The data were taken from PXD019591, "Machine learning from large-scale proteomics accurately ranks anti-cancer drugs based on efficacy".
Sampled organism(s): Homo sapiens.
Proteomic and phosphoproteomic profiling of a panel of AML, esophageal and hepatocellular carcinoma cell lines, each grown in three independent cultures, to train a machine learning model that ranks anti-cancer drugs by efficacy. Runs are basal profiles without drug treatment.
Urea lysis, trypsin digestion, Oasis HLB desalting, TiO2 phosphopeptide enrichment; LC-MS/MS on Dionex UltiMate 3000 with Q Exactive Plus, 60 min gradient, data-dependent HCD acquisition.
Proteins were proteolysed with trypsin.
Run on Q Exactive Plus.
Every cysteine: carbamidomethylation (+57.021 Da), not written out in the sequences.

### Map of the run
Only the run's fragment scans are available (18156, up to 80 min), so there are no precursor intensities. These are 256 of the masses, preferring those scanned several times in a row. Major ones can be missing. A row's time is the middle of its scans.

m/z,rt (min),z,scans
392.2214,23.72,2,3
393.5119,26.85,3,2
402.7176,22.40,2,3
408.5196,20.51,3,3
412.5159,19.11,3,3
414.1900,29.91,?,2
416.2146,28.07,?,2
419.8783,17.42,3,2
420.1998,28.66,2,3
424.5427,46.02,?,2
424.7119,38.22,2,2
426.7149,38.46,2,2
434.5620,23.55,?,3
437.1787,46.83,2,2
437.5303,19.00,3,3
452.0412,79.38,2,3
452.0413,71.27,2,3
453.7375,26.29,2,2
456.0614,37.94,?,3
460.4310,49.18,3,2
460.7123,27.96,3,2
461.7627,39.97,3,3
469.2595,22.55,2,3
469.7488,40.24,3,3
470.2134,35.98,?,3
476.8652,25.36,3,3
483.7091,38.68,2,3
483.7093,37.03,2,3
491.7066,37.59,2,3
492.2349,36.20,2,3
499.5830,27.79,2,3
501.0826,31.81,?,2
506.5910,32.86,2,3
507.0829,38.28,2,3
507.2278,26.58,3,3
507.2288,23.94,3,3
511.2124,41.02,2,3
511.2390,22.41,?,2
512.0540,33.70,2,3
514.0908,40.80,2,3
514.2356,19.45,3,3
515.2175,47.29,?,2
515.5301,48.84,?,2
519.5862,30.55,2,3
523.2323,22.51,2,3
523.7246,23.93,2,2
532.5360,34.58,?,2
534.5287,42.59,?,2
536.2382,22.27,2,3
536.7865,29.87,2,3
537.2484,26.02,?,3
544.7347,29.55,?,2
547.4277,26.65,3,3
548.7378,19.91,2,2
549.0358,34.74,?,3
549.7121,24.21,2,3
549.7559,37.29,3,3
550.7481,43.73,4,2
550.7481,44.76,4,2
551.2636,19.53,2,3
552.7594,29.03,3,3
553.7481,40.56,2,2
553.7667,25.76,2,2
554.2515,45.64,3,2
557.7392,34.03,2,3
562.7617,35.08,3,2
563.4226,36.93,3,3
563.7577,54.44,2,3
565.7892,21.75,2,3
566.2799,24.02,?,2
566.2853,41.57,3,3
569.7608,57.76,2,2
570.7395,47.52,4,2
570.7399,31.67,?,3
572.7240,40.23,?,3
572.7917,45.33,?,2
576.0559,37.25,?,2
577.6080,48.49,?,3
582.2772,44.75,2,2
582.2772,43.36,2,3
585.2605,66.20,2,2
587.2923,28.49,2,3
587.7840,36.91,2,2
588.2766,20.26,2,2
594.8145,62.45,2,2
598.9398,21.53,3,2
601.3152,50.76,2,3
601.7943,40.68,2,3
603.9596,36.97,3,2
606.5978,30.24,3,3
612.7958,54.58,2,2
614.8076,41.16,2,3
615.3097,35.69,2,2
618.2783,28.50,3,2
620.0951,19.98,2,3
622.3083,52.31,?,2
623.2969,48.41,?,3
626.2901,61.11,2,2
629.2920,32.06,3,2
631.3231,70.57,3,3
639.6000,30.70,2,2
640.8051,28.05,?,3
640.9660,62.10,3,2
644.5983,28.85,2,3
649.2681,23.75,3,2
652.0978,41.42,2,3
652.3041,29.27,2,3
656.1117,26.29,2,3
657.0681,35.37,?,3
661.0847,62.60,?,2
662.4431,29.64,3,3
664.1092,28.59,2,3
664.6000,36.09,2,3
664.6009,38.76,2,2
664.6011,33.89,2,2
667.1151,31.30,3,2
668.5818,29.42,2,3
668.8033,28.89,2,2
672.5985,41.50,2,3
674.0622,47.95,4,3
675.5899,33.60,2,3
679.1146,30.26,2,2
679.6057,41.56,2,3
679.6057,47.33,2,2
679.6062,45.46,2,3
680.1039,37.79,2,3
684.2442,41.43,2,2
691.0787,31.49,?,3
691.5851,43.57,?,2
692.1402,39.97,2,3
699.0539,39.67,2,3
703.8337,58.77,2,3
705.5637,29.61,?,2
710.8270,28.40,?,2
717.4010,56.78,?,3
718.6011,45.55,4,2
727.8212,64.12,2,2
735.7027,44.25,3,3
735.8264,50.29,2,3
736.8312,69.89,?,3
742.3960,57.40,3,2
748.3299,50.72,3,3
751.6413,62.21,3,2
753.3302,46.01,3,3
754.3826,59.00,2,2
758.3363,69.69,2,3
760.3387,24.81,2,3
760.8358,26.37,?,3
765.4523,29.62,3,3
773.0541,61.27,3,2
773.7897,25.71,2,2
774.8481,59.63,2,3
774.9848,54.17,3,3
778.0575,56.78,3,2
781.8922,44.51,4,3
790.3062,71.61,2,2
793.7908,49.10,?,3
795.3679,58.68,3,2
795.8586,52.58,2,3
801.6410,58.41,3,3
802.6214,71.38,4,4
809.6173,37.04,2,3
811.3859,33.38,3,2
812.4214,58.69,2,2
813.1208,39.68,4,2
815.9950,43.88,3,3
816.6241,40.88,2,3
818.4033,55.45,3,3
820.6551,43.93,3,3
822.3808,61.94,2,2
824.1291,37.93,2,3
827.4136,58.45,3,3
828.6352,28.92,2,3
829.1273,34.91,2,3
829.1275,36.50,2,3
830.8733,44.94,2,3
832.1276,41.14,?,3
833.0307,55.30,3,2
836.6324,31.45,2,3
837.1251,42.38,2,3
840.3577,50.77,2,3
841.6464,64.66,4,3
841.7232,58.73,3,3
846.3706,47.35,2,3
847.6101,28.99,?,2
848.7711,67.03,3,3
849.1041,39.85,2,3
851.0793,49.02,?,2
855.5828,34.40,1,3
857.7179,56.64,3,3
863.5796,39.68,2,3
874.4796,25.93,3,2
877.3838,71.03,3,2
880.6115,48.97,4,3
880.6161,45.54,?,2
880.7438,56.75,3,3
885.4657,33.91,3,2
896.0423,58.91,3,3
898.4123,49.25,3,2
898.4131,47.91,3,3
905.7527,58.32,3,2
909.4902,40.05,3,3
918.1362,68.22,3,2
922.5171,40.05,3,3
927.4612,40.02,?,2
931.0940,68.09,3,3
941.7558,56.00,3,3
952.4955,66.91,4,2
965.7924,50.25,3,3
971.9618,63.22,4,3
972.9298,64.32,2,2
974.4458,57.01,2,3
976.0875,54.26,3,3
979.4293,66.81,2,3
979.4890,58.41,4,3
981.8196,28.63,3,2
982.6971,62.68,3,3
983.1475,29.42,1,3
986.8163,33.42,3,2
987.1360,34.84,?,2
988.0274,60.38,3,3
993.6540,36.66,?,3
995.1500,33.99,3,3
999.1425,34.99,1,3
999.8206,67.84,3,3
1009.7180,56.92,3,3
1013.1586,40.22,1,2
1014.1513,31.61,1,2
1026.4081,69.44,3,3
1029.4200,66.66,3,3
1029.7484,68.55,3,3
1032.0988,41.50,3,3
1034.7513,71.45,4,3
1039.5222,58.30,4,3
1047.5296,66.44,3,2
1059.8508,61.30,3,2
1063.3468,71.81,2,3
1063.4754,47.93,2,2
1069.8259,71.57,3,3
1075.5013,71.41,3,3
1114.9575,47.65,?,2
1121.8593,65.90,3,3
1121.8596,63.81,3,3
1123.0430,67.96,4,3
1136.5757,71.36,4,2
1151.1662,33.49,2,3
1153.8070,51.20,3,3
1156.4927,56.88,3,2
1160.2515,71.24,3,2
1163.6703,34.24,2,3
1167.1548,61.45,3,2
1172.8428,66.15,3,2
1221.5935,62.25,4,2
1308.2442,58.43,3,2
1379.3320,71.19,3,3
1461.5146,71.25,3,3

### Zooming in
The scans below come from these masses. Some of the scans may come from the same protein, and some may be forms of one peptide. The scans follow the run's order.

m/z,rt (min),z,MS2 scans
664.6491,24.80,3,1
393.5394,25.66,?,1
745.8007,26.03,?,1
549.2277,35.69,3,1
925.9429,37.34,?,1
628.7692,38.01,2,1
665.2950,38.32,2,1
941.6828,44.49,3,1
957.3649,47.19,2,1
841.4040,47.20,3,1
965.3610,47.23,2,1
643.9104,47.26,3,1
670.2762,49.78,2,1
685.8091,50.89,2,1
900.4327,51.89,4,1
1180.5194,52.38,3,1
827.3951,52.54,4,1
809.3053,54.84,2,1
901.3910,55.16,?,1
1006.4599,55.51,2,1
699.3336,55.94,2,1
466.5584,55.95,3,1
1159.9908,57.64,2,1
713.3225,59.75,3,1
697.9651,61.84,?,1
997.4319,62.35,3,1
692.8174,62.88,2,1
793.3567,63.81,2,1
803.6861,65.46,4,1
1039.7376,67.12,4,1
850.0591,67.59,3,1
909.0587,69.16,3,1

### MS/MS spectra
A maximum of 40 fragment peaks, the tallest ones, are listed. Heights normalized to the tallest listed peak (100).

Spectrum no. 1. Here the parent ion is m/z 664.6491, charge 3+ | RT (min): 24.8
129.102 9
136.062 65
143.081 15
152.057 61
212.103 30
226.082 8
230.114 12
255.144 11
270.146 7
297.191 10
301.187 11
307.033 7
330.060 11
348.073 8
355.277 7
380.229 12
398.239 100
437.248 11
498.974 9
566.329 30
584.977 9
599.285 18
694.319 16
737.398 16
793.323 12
Assignments:
| m/z | ion |
|---|---|
| 129.102 | y1-H2O |
| 143.081 | b2 |
| 212.103 | b3-H2O |
| 230.114 | b3 |
| 297.191 | PAK internal |
| 301.187 | y3 |
| 380.229 | y4-H2O |
| 398.239 | y4 |
| 566.329 | y6 |
| 737.398 | b9-H3PO4 |
Peptide matches:
1. AASAPAKGT[Phospho]PGKGAT[Phospho]PAPPGK: probable

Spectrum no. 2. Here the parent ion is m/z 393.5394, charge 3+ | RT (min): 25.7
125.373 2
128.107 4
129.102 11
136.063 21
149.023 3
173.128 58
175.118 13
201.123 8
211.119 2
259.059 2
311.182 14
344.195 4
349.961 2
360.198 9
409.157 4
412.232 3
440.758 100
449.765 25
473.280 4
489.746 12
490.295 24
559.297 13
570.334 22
Assignments:
| m/z | ion |
|---|---|
| 173.128 | a2 |
| 175.118 | y1 |
| 201.123 | b2 |
| 360.198 | y3 |
| 409.157 | ART[Phospho] internal |
| 440.758 | y8-H3PO4++ |
| 473.280 | y4 |
| 489.746 | y8++ |
| 490.295 | y9-H3PO4++ |
| 570.334 | y5 |
Peptide matches:
1. TVART[Phospho]PLGQR: secure

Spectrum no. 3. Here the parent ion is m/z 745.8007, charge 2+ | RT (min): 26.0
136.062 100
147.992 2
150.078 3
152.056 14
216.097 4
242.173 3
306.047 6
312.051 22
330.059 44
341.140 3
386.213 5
Assignments:
| m/z | ion |
|---|---|
| 216.097 | b2 |
| 386.213 | y3 |
Peptide matches:
1. TNSM[Oxidation]SSSGLGS[Phospho]PNR: outside chance
2. TNSM[Oxidation]S[Phospho]SSGLGSPNR: outside chance
3. TNSM[Oxidation]SS[Phospho]SGLGSPNR: outside chance
4. TNSM[Oxidation]SSS[Phospho]GLGSPNR: outside chance

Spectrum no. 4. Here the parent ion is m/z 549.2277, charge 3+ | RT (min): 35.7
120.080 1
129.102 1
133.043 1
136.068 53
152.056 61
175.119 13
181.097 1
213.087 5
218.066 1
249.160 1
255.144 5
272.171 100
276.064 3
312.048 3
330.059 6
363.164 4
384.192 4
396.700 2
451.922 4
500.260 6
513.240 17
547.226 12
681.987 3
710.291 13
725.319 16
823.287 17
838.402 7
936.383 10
Assignments:
| m/z | ion |
|---|---|
| 133.043 | imm(C(cam)) |
| 175.119 | y1 |
| 213.087 | PD internal |
| 255.144 | y2-NH3 |
| 272.171 | y2 |
| 276.064 | CD internal |
| 363.164 | b7-H3PO4++ |
| 384.192 | b4-H3PO4 |
| 513.240 | b5-H3PO4 |
| 547.226 | y4 |
| 710.291 | y5 |
| 725.319 | b7-H3PO4 |
| 823.287 | b7 |
| 838.402 | b8-H3PO4 |
| 936.383 | b8 |
Peptide matches:
1. ASRS[Phospho]EPDLYCDPR: favoured
2. AS[Phospho]RSEPDLYCDPR: outside chance

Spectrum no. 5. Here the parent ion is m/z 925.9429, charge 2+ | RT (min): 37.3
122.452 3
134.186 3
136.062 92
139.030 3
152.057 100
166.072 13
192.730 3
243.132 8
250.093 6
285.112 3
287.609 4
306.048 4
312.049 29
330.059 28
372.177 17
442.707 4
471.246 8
Assignments:
| m/z | ion |
|---|---|
| 243.132 | b2 |
| 372.177 | b3 |
| 471.246 | b4 |
Peptide matches:
1. IEEVLSPEGSPSKS[Phospho]PSK: outside chance
2. IEEVLSPEGS[Phospho]PSKSPSK: outside chance
3. IEEVLSPEGSPSKSPS[Phospho]K: outside chance
4. IEEVLSPEGSPS[Phospho]KSPSK: outside chance

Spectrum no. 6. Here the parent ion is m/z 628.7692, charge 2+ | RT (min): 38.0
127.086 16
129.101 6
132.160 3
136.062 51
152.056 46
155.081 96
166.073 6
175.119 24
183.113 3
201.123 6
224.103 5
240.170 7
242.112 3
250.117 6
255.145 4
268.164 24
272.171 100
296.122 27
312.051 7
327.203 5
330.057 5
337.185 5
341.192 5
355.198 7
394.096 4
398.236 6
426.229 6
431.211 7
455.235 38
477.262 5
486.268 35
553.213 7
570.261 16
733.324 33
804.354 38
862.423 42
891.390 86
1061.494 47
Assignments:
| m/z | ion |
|---|---|
| 127.086 | a2 |
| 155.081 | b2 |
| 175.119 | y1 |
| 183.113 | LS-H2O internal |
| 201.123 | LS internal |
| 240.170 | a3 |
| 255.145 | y2-NH3 |
| 268.164 | b3 |
| 272.171 | y2 |
| 327.203 | a4 |
| 337.185 | b4-H2O |
| 341.192 | y3-H3PO4 |
| 355.198 | b4 |
| 398.236 | a5 |
| 426.229 | b5 |
| 455.235 | y4-H3PO4 |
| 553.213 | y4 |
| 570.261 | y5-H3PO4 |
| 733.324 | y6-H3PO4 |
| 804.354 | y7-H3PO4 |
| 891.390 | y8-H3PO4 |
| 1061.494 | y10-H3PO4 |
Peptide matches:
1. PGLSAYDNS[Phospho]PR: secure

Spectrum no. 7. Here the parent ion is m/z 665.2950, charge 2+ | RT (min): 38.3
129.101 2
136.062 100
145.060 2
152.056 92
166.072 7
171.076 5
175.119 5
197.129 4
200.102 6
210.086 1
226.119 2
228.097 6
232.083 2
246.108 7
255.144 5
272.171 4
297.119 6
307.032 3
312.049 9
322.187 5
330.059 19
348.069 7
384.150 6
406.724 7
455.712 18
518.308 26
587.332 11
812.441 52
Assignments:
| m/z | ion |
|---|---|
| 145.060 | b2 |
| 175.119 | y1 |
| 228.097 | b3-H2O |
| 246.108 | b3 |
| 322.187 | y2 |
| 406.724 | y7-H3PO4++ |
| 455.712 | y7++ |
| 518.308 | y4 |
| 587.332 | y5-H3PO4 |
| 812.441 | y7-H3PO4 |
Peptide matches:
1. SGTSSPQS[Phospho]PVFR: secure

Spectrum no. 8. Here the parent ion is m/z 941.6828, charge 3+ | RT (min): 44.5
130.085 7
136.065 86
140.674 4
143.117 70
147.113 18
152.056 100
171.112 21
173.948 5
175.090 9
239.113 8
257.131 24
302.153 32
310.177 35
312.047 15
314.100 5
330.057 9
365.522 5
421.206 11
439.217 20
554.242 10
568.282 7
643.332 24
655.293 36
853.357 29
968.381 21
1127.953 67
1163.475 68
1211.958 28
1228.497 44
Assignments:
| m/z | ion |
|---|---|
| 130.085 | y1-NH3 |
| 143.117 | a2 |
| 147.113 | y1 |
| 171.112 | b2 |
| 302.153 | b3 |
| 310.177 | y2 |
| 421.206 | y3-H2O |
| 439.217 | y3 |
| 554.242 | y4 |
| 643.332 | b7 |
| 655.293 | y5 |
| 853.357 | y7-H3PO4 |
| 968.381 | y8-H3PO4 |
Peptide matches:
1. GLMAGGRPEGQYS[Phospho]EDEDT[Phospho]DTDEYK: uncertain
2. GLMAGGRPEGQY[Phospho]SEDEDT[Phospho]DTDEYK: outside chance

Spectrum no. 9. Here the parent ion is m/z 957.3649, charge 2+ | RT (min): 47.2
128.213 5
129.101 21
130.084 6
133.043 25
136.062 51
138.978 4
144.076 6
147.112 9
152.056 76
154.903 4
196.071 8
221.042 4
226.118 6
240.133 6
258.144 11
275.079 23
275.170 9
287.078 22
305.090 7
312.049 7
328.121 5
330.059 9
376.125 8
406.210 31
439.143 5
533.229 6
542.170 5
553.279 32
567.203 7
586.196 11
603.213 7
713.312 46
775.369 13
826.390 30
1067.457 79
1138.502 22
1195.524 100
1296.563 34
Assignments:
| m/z | ion |
|---|---|
| 129.101 | y1-H2O |
| 130.084 | y1-NH3 |
| 133.043 | imm(C(cam)) |
| 147.112 | y1 |
| 258.144 | y2-NH3 |
| 275.079 | CN internal |
| 275.170 | y2 |
| 287.078 | b3-H2O |
| 305.090 | b3 |
| 376.125 | CNT internal |
| 406.210 | y3 |
| 439.143 | CFM internal |
| 553.279 | y4 |
| 567.203 | CFMQ internal |
| 603.213 | b6-H2O |
| 713.312 | y5 |
| 826.390 | y6 |
| 1067.457 | y9-H3PO4 |
| 1138.502 | y10-H3PO4 |
| 1195.524 | y11-H3PO4 |
| 1296.563 | y12-H3PO4 |
Peptide matches:
1. GSCNTTGAGS[Phospho]DICFMQK: secure

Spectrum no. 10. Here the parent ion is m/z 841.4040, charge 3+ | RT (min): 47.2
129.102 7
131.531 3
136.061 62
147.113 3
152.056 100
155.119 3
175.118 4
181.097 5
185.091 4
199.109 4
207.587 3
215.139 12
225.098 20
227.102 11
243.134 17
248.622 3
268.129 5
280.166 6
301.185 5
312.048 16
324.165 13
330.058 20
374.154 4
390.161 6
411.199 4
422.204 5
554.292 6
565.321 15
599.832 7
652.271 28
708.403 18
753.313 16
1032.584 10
Assignments:
| m/z | ion |
|---|---|
| 129.102 | y1-H2O |
| 147.113 | y1 |
| 225.098 | b2 |
| 324.165 | b3 |
| 411.199 | b4 |
| 565.321 | y10++ |
| 599.832 | y11-H3PO4++ |
| 708.403 | y6 |
| 1032.584 | y9 |
Peptide matches:
1. SHVSSEPYEPIS[Phospho]PPQVPVVHEK: probable

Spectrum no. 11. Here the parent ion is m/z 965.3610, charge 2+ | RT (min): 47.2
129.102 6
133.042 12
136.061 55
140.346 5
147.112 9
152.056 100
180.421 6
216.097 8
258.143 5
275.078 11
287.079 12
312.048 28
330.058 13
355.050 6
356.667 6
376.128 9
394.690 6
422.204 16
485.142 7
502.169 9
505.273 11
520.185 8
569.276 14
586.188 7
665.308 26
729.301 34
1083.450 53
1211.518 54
Relative to scan 9, the neutral mass is about 15.99 Da heavier. Shared peaks include that scan's y1. Shifted by that mass: that scan's y3 to 422.204, y4 to 569.276, y5 to 729.301.
Assignments:
| m/z | ion |
|---|---|
| 129.102 | y1-H2O |
| 133.042 | imm(C(cam)) |
| 147.112 | y1 |
| 258.143 | y2-NH3 |
| 287.079 | b3-H2O |
| 376.128 | CNT internal |
| 422.204 | y3 |
| 502.169 | b5-H2O |
| 505.273 | y4-CH4SO |
| 520.185 | b5 |
| 569.276 | y4 |
| 665.308 | y5-CH4SO |
| 729.301 | y5 |
| 1083.450 | y9-H3PO4 |
| 1211.518 | y11-H3PO4 |
Peptide matches:
1. GSCNTTGAGS[Phospho]DICFM[Oxidation]QK: probable

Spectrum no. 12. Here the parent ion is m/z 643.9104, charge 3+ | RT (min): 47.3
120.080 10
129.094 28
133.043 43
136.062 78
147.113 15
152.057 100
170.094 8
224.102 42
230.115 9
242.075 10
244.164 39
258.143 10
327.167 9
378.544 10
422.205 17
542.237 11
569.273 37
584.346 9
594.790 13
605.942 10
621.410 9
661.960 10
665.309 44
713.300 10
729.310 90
The same neutral mass as scan 11, in a different charge state and at about the same time. The peaks in common include scan 11's y1, y3, y4 and y5.
Assignments:
| m/z | ion |
|---|---|
| 120.080 | imm(F) |
| 133.043 | imm(C(cam)) |
| 147.113 | y1 |
| 230.115 | TGA internal |
| 258.143 | y2-NH3 |
| 422.205 | y3 |
| 542.237 | y9-H3PO4++ |
| 569.273 | y4 |
| 665.309 | y5-CH4SO |
| 729.310 | y5 |
Peptide matches:
1. GSCNTTGAGS[Phospho]DICFM[Oxidation]QK: uncertain
2. GS[Phospho]CNTTGAGSDICFM[Oxidation]QK: outside chance
3. GSCNT[Phospho]TGAGSDICFM[Oxidation]QK: outside chance
4. GSCNTT[Phospho]GAGSDICFM[Oxidation]QK: outside chance

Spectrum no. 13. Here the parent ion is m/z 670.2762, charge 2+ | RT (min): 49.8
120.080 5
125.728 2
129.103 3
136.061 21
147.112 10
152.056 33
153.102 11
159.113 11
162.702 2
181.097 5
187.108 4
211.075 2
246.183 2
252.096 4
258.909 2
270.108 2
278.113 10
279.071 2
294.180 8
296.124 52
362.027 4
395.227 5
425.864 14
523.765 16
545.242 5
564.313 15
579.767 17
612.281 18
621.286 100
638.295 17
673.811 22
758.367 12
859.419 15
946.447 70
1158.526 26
Assignments:
| m/z | ion |
|---|---|
| 120.080 | imm(F) |
| 129.103 | y1-H2O |
| 147.112 | y1 |
| 181.097 | b2-H3PO4 |
| 279.071 | b2 |
| 294.180 | y2 |
| 296.124 | b3-H3PO4 |
| 395.227 | y3 |
| 579.767 | y10++ |
| 621.286 | parent-H3PO4++ |
| 758.367 | y6 |
| 859.419 | y7 |
| 946.447 | y8 |
| 1158.526 | y10 |
Peptide matches:
1. T[Phospho]PDSTFSETFK: secure

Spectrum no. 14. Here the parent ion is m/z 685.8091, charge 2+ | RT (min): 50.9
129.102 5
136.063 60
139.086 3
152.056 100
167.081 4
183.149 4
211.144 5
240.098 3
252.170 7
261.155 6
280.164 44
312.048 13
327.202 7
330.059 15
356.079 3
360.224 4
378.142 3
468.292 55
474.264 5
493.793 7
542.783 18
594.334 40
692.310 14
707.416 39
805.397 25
Assignments:
| m/z | ion |
|---|---|
| 356.079 | b3 |
| 378.142 | S[Phospho]PI internal |
| 468.292 | y4 |
| 542.783 | y10-H3PO4++ |
| 594.334 | y6-H3PO4 |
| 692.310 | y6 |
| 707.416 | y7-H3PO4 |
| 805.397 | y7 |
Peptide matches:
1. STS[Phospho]PIIGS[Phospho]PPVR: favoured
2. ST[Phospho]SPIIGS[Phospho]PPVR: outside chance

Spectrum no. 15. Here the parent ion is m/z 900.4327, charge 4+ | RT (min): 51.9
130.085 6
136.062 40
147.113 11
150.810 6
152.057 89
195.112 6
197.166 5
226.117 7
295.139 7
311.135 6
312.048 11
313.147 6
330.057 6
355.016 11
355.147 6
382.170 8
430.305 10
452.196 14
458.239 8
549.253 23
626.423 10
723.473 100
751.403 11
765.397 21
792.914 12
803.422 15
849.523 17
Assignments:
| m/z | ion |
|---|---|
| 130.085 | y1-NH3 |
| 147.113 | y1 |
| 430.305 | y4 |
| 452.196 | PPPC internal |
| 626.423 | y6 |
| 723.473 | y7 |
| 751.403 | b7 |
| 849.523 | y9-H3PO4 |
Peptide matches:
1. EDKPPLAPSGGTEGPEQPPPPCPSQTGS[Phospho]PPVGLIK: uncertain

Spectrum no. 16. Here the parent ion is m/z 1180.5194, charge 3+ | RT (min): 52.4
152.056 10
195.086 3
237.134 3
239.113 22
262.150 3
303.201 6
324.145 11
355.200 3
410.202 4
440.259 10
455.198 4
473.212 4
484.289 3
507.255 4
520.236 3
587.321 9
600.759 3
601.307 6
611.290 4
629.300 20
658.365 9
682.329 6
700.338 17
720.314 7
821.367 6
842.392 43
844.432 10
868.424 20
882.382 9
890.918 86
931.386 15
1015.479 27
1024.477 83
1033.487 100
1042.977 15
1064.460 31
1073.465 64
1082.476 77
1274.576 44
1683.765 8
Assignments:
| m/z | ion |
|---|---|
| 262.150 | y2 |
| 355.200 | b4 |
| 410.202 | PPSQ internal |
| 507.255 | PPPSQ internal |
| 520.236 | y4 |
| 720.314 | y6 |
| 821.367 | y7 |
| 842.392 | y15++ |
| 890.918 | y16++ |
| 1064.460 | y9 |
| 1274.576 | y11 |
| 1683.765 | y15 |
Peptide matches:
1. APVSS[Phospho]TESVIQSNT[Phospho]PTPPPSQPLNETAEEESR: outside chance
2. APVSSTES[Phospho]VIQSNT[Phospho]PTPPPSQPLNETAEEESR: outside chance
3. APVSST[Phospho]ESVIQSNT[Phospho]PTPPPSQPLNETAEEESR: outside chance
4. APVSS[Phospho]TESVIQSNTPT[Phospho]PPPSQPLNETAEEESR: outside chance

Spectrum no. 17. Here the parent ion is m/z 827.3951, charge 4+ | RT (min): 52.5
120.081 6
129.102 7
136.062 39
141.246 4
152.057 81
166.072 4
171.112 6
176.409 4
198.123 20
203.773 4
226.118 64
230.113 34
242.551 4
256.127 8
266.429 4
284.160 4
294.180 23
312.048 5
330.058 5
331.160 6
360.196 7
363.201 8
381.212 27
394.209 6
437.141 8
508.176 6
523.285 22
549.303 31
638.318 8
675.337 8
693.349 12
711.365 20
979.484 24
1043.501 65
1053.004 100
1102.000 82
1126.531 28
Assignments:
| m/z | ion |
|---|---|
| 120.081 | imm(F) |
| 129.102 | y1-H2O |
| 198.123 | PQ-CO internal |
| 226.118 | PQ internal |
| 230.113 | b2 |
| 256.127 | SPA internal |
| 284.160 | PVS internal |
| 294.180 | y2 |
| 331.160 | b3 |
| 363.201 | y3-H2O |
| 381.212 | y3 |
| 394.209 | PAPQ internal |
| 523.285 | y5 |
| 549.303 | PPVSPA internal |
| 638.318 | y6 |
| 693.349 | b7-H2O |
| 711.365 | b7 |
| 1053.004 | y19-H3PO4++ |
| 1102.000 | y19++ |
| 1126.531 | y10 |
Peptide matches:
1. TQTPPVSPAPQPTEERLPSS[Phospho]PVYEDAASFK: favoured
2. TQTPPVSPAPQPTEERLPS[Phospho]SPVYEDAASFK: outside chance
3. TQTPPVSPAPQPT[Phospho]EERLPSSPVYEDAASFK: outside chance

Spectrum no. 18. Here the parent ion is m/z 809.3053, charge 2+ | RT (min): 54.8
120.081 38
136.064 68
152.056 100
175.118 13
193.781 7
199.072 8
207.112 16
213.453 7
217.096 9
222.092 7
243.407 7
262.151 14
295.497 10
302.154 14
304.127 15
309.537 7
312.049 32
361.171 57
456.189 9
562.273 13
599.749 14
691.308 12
Assignments:
| m/z | ion |
|---|---|
| 120.081 | imm(F) |
| 175.118 | y1 |
| 207.112 | a2 |
| 217.096 | b2-H2O |
| 262.151 | y2 |
| 304.127 | b3-H2O |
| 562.273 | y4 |
| 599.749 | y9-H3PO4++ |
| 691.308 | y5 |
Peptide matches:
1. FSSYS[Phospho]QM[Oxidation]ENWSR: uncertain
2. FS[Phospho]SYSQM[Oxidation]ENWSR: outside chance
3. FSS[Phospho]YSQM[Oxidation]ENWSR: outside chance

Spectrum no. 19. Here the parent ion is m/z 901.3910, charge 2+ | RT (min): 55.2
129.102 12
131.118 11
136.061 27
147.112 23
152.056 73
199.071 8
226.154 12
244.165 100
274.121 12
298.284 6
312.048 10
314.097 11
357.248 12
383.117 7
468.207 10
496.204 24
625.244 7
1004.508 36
Assignments:
| m/z | ion |
|---|---|
| 129.102 | y1-H2O |
| 147.112 | y1 |
| 226.154 | y2-H2O |
| 244.165 | y2 |
| 274.121 | b2 |
| 357.248 | y3 |
| 1004.508 | y9 |
Peptide matches:
1. ICS[Phospho]EDIECSGLTIPK: favoured
2. ICSEDIECS[Phospho]GLTIPK: outside chance

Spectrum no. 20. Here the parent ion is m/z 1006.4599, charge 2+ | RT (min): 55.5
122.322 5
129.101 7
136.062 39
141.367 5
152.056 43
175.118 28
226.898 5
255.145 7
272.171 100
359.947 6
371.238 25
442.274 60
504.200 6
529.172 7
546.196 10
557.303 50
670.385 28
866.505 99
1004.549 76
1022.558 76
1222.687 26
Assignments:
| m/z | ion |
|---|---|
| 175.118 | y1 |
| 255.145 | y2-NH3 |
| 272.171 | y2 |
| 371.238 | y3 |
| 442.274 | y4 |
| 546.196 | b6-H2O |
| 557.303 | y5 |
| 670.385 | y6 |
| 866.505 | y8 |
| 1022.558 | y10-H3PO4 |
Peptide matches:
1. AGM[Oxidation]SSNQSISS[Phospho]PVLDAVPR: probable
2. AGM[Oxidation]SSNQSIS[Phospho]SPVLDAVPR: outside chance

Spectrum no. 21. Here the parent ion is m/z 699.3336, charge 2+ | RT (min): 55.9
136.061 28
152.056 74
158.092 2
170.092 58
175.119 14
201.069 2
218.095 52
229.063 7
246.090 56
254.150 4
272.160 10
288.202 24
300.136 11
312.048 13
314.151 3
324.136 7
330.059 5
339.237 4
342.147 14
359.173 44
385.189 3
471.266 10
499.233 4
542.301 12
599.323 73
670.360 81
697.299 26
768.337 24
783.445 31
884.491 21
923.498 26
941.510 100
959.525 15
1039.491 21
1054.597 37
Assignments:
| m/z | ion |
|---|---|
| 158.092 | y1-NH3 |
| 175.119 | y1 |
| 218.095 | a2 |
| 229.063 | b2-NH3 |
| 246.090 | b2 |
| 254.150 | LGT-H2O internal |
| 272.160 | LGT internal |
| 288.202 | y2 |
| 342.147 | b3-NH3 |
| 359.173 | b3 |
| 471.266 | y4-H3PO4 |
| 499.233 | b5-H2O |
| 542.301 | y5-H3PO4 |
| 599.323 | y6-H3PO4 |
| 670.360 | y7-H3PO4 |
| 697.299 | y6 |
| 768.337 | y7 |
| 783.445 | y8-H3PO4 |
| 884.491 | y9-H3PO4 |
| 941.510 | y10-H3PO4 |
| 1039.491 | y10 |
| 1054.597 | y11-H3PO4 |
Peptide matches:
1. NMLGTLAGANS[Phospho]LR: secure

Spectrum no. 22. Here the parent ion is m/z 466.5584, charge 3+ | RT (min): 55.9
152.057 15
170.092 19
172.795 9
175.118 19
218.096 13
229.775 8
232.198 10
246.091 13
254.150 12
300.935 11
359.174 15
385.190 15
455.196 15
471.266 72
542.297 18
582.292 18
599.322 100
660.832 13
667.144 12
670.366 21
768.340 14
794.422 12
Same neutral mass as scan 21, in a different charge state and at about the same time. The peaks in common include that scan's b2, b3, y1 and y7.
Assignments:
| m/z | ion |
|---|---|
| 175.118 | y1 |
| 218.096 | a2 |
| 246.091 | b2 |
| 359.174 | b3 |
| 455.196 | y3 |
| 471.266 | y4-H3PO4 |
| 599.322 | y6-H3PO4 |
| 670.366 | y7-H3PO4 |
| 768.340 | y7 |
Peptide matches:
1. NMLGTLAGANS[Phospho]LR: secure

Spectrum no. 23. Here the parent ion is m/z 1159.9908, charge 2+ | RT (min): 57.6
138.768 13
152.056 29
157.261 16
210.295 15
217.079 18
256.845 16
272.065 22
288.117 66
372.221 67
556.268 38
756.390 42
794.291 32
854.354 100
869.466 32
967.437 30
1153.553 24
Assignments:
| m/z | ion |
|---|---|
| 272.065 | b2-H2O |
| 288.117 | SEA internal |
| 372.221 | y3 |
| 556.268 | y5-H3PO4 |
| 756.390 | y7-H3PO4 |
| 854.354 | y7 |
| 869.466 | y8-H3PO4 |
| 967.437 | y8 |
| 1153.553 | y10 |
Peptide matches:
1. ECSEAMEVETSVISIDS[Phospho]PQK: probable

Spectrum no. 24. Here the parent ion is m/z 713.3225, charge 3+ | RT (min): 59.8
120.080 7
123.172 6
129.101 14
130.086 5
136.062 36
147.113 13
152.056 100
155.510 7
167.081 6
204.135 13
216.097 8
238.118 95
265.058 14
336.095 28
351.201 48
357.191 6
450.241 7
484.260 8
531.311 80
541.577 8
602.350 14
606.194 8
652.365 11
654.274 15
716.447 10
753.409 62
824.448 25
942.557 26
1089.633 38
Assignments:
| m/z | ion |
|---|---|
| 120.080 | imm(F) |
| 129.101 | y1-H2O |
| 130.086 | y1-NH3 |
| 147.113 | y1 |
| 204.135 | y2 |
| 351.201 | y3 |
| 652.365 | y6 |
| 753.409 | y7 |
| 824.448 | y8 |
Peptide matches:
1. GTLS[Phospho]DSEIETNSATSTIFGK: outside chance
2. GTLSDSEIET[Phospho]NSATSTIFGK: outside chance
3. GTLSDSEIETNS[Phospho]ATSTIFGK: outside chance
4. GTLSDS[Phospho]EIETNSATSTIFGK: outside chance

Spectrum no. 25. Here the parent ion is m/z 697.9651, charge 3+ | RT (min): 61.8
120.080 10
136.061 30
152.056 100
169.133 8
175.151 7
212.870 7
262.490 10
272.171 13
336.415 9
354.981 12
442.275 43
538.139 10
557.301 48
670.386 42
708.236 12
Assignments:
| m/z | ion |
|---|---|
| 272.171 | y2 |
| 442.275 | y4 |
| 557.301 | y5 |
| 670.386 | y6 |
Peptide matches:
1. AGM[Oxidation]SSNQSIS[Phospho]S[Phospho]PVLDAVPR: outside chance
2. AGM[Oxidation]SSNQS[Phospho]ISS[Phospho]PVLDAVPR: outside chance
3. AGM[Oxidation]S[Phospho]SNQSISS[Phospho]PVLDAVPR: outside chance
4. AGM[Oxidation]SS[Phospho]NQSISS[Phospho]PVLDAVPR: outside chance

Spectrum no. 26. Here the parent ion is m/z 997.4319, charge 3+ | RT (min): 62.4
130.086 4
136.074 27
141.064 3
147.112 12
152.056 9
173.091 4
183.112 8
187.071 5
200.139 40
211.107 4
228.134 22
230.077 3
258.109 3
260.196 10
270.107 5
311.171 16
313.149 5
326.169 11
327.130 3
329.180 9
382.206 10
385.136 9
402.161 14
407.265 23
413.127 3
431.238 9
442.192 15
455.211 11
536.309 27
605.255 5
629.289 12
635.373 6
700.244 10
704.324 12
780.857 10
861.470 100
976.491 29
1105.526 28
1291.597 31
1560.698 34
Assignments:
| m/z | ion |
|---|---|
| 130.086 | y1-NH3 |
| 136.074 | imm(Y) |
| 147.112 | y1 |
| 173.091 | TA internal |
| 187.071 | EG internal |
| 200.139 | a2 |
| 211.107 | b2-NH3 |
| 228.134 | b2 |
| 230.077 | ND internal |
| 258.109 | QE internal |
| 260.196 | y2 |
| 311.171 | b3-H2O |
| 313.149 | PSQ internal |
| 326.169 | PEV internal |
| 327.130 | NDP internal |
| 329.180 | b3 |
| 382.206 | b4-H2O |
| 402.161 | TAND internal |
| 407.265 | y3 |
| 431.238 | y7++ |
| 442.192 | PSQE internal |
| 455.211 | PEVE internal |
| 536.309 | y4 |
| 605.255 | PSQEY internal |
| 629.289 | b6 |
| 635.373 | y5 |
| 704.324 | PSQEYV internal |
| 780.857 | y14-H3PO4++ |
| 861.470 | y7 |
| 976.491 | y8 |
| 1105.526 | y9 |
| 1291.597 | y11 |
| 1560.698 | y14-H3PO4 |
Peptide matches:
1. NLTANDPSQEYVAS[Phospho]EGEEDPEVEFLK: probable

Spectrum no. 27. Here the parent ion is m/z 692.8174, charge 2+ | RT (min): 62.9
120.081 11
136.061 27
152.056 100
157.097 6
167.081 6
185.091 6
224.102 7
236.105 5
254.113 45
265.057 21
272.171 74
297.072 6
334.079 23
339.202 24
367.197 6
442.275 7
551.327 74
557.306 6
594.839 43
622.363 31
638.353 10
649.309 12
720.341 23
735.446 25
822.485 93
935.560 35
Assignments:
| m/z | ion |
|---|---|
| 157.097 | PS-CO internal |
| 167.081 | b2-H3PO4 |
| 185.091 | PS internal |
| 254.113 | b3-H3PO4 |
| 265.057 | b2 |
| 272.171 | y2 |
| 334.079 | b3-H2O |
| 367.197 | b4-H3PO4 |
| 551.327 | y5-H3PO4 |
| 622.363 | y6-H3PO4 |
| 638.353 | b7-H3PO4 |
| 649.309 | y5 |
| 720.341 | y6 |
| 735.446 | y7-H3PO4 |
| 822.485 | y8-H3PO4 |
| 935.560 | y9-H3PO4 |
Peptide matches:
1. S[Phospho]PSLSLAPLS[Phospho]PR: probable
2. SPS[Phospho]LSLAPLS[Phospho]PR: outside chance

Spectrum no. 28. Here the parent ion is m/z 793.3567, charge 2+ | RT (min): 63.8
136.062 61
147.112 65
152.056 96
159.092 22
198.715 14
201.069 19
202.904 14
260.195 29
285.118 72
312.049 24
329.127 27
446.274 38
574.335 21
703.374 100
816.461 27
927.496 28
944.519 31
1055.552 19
Assignments:
| m/z | ion |
|---|---|
| 147.112 | y1 |
| 159.092 | imm(W) |
| 260.195 | y2 |
| 285.118 | b3-H3PO4 |
| 446.274 | y3 |
| 574.335 | y4 |
| 703.374 | y5 |
| 816.461 | y6 |
| 927.496 | y7-NH3 |
| 944.519 | y7 |
| 1055.552 | y8-NH3 |
Peptide matches:
1. TNS[Phospho]MQQLEQWIK: uncertain
2. T[Phospho]NSMQQLEQWIK: uncertain

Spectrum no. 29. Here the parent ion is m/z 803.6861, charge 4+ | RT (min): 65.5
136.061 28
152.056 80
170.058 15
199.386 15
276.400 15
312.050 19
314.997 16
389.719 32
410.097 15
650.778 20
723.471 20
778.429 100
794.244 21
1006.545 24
Assignments:
| m/z | ion |
|---|---|
| 389.719 | y6++ |
| 778.429 | y6 |
| 1006.545 | y8 |
Peptide matches:
1. PSLLNPTGSILVSS[Phospho]PLKPNPLDLPQLQHR: outside chance
2. PS[Phospho]LLNPTGSILVSSPLKPNPLDLPQLQHR: outside chance
3. PSLLNPTGSILVS[Phospho]SPLKPNPLDLPQLQHR: outside chance
4. PSLLNPTGS[Phospho]ILVSSPLKPNPLDLPQLQHR: outside chance

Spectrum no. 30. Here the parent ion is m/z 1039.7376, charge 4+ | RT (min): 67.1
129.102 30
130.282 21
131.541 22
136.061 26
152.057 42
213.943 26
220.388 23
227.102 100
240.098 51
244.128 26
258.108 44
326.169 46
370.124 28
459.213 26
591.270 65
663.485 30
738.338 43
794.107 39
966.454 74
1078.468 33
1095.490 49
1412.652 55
Assignments:
| m/z | ion |
|---|---|
| 129.102 | y1-H2O |
| 227.102 | PE internal |
| 240.098 | b2-H2O |
| 244.128 | y2-NH3 |
| 258.108 | b2 |
| 326.169 | PEV internal |
| 459.213 | y4-NH3 |
| 591.270 | y5 |
| 738.338 | y6 |
| 966.454 | y8 |
| 1078.468 | y18++ |
| 1095.490 | y9 |
Peptide matches:
1. EQLSAQELMESGLQIQKSPEPEVLS[Phospho]TQEDLFDQSNK: outside chance
2. EQLSAQELMESGLQIQKS[Phospho]PEPEVLSTQEDLFDQSNK: outside chance
3. EQLS[Phospho]AQELMESGLQIQKSPEPEVLSTQEDLFDQSNK: outside chance

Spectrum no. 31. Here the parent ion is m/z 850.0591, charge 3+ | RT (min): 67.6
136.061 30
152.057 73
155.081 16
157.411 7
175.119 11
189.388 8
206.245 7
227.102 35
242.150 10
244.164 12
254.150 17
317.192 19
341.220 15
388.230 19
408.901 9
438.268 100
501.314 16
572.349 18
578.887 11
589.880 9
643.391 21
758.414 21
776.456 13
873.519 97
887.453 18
Assignments:
| m/z | ion |
|---|---|
| 175.119 | y1 |
| 244.164 | a3 |
| 254.150 | b3-H2O |
| 317.192 | y3 |
| 388.230 | y4 |
| 501.314 | y5 |
| 572.349 | y6 |
| 643.391 | y7 |
| 758.414 | y8 |
| 887.453 | y9 |
Peptide matches:
1. LSAITMALQYGSES[Phospho]EEDAALAAAR: outside chance
2. LS[Phospho]AITMALQYGSESEEDAALAAAR: outside chance
3. LSAITMALQYGS[Phospho]ESEEDAALAAAR: outside chance
4. LSAITMALQY[Phospho]GSESEEDAALAAAR: outside chance

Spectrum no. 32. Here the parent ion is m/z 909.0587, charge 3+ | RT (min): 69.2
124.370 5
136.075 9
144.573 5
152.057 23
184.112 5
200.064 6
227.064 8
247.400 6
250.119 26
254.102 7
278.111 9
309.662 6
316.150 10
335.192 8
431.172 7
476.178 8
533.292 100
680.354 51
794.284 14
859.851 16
Assignments:
| m/z | ion |
|---|---|
| 136.075 | imm(Y) |
| 250.119 | a2 |
| 278.111 | b2 |
| 335.192 | y3 |
| 476.178 | b4-H3PO4 |
| 533.292 | y5 |
| 680.354 | y6 |
Peptide matches:
1. NYS[Phospho]EVIEVDESDVEEDIFPTTSK: outside chance
2. NYSEVIEVDES[Phospho]DVEEDIFPTTSK: outside chance

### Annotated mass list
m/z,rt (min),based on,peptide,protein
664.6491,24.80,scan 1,AASAPAKGT[Phospho]PGKGAT[Phospho]PAPPGK,TCOF1
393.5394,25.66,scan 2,TVART[Phospho]PLGQR,SRRM2
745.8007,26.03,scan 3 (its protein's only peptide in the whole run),TNSM[Oxidation]SSSGLGS[Phospho]PNR (only a guess),"CNOT2, if the peptide is right (rests on one peptide)"
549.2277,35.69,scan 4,ASRS[Phospho]EPDLYCDPR (site uncertain),PKP1
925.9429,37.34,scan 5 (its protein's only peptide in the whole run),IEEVLSPEGSPSKS[Phospho]PSK (only a guess),"ADD3, if the peptide is right (rests on one peptide)"
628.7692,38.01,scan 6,PGLSAYDNS[Phospho]PR,BCLAF1
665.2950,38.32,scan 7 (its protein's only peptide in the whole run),SGTSSPQS[Phospho]PVFR,AFAP1 (rests on one peptide)
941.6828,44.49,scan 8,GLMAGGRPEGQYS[Phospho]EDEDT[Phospho]DTDEYK (site uncertain),RIC8A
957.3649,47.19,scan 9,GSCNTTGAGS[Phospho]DICFMQK,PKP1
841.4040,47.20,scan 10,SHVSSEPYEPIS[Phospho]PPQVPVVHEK,NCOR1
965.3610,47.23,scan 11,GSCNTTGAGS[Phospho]DICFM[Oxidation]QK,PKP1
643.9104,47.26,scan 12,GSCNTTGAGS[Phospho]DICFM[Oxidation]QK (site uncertain),PKP1
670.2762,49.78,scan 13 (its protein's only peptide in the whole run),T[Phospho]PDSTFSETFK,GRHL1 (rests on one peptide)
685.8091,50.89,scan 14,STS[Phospho]PIIGS[Phospho]PPVR (site uncertain),PATL1
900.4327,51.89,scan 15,EDKPPLAPSGGTEGPEQPPPPCPSQTGS[Phospho]PPVGLIK (uncertain),"ATXN2L, if the peptide is right"
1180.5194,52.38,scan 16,APVSS[Phospho]TESVIQSNT[Phospho]PTPPPSQPLNETAEEESR (only a guess),"EML4, if the peptide is right"
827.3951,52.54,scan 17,TQTPPVSPAPQPTEERLPSS[Phospho]PVYEDAASFK (site uncertain),CTTN
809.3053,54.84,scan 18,FSSYS[Phospho]QM[Oxidation]ENWSR (site uncertain),PKP1
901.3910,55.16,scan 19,ICS[Phospho]EDIECSGLTIPK (site uncertain),PKP1
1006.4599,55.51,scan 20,AGM[Oxidation]SSNQSISS[Phospho]PVLDAVPR (site uncertain),SRRM2
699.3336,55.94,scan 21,NMLGTLAGANS[Phospho]LR,PKP1
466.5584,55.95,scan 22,NMLGTLAGANS[Phospho]LR,PKP1
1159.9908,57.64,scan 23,ECSEAMEVETSVISIDS[Phospho]PQK,TP53BP1
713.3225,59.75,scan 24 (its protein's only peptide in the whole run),GTLS[Phospho]DSEIETNSATSTIFGK (only a guess),"MADD, if the peptide is right (rests on one peptide)"
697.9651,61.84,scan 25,AGM[Oxidation]SSNQSIS[Phospho]S[Phospho]PVLDAVPR (only a guess),"SRRM2, if the peptide is right"
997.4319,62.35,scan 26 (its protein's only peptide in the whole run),NLTANDPSQEYVAS[Phospho]EGEEDPEVEFLK,CIR1 (rests on one peptide)
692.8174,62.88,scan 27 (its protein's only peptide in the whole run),S[Phospho]PSLSLAPLS[Phospho]PR (site uncertain),CNKSR1 (rests on one peptide)
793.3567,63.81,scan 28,TNS[Phospho]MQQLEQWIK (site uncertain),PLEKHA5
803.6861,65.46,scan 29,PSLLNPTGSILVSS[Phospho]PLKPNPLDLPQLQHR (only a guess),"NCOR1, if the peptide is right"
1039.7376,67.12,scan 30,EQLSAQELMESGLQIQKSPEPEVLS[Phospho]TQEDLFDQSNK (only a guess),"TP53BP1, if the peptide is right"
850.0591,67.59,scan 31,LSAITMALQYGSES[Phospho]EEDAALAAAR (only a guess),"PBRM1, if the peptide is right"
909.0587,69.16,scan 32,NYS[Phospho]EVIEVDESDVEEDIFPTTSK (only a guess),"MRE11, if the peptide is right"

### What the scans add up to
- Scans 2 and 20: 2 peptides of Serine/arginine repetitive matrix protein 2 (SRRM2, Q9UQ35). These scans cover residues 1394-1412 and 1527-1536 of its 2752 residues. Scan 25 may belong here too.
- Scans 4, 9, 11, 12, 18, 19, 21 and 22: 5 peptides of Plakophilin-1 (PKP1, Q13835). These scans cover residues 117-128, 133-149, 152-164, 235-249 and 729-741 of its 747 residues.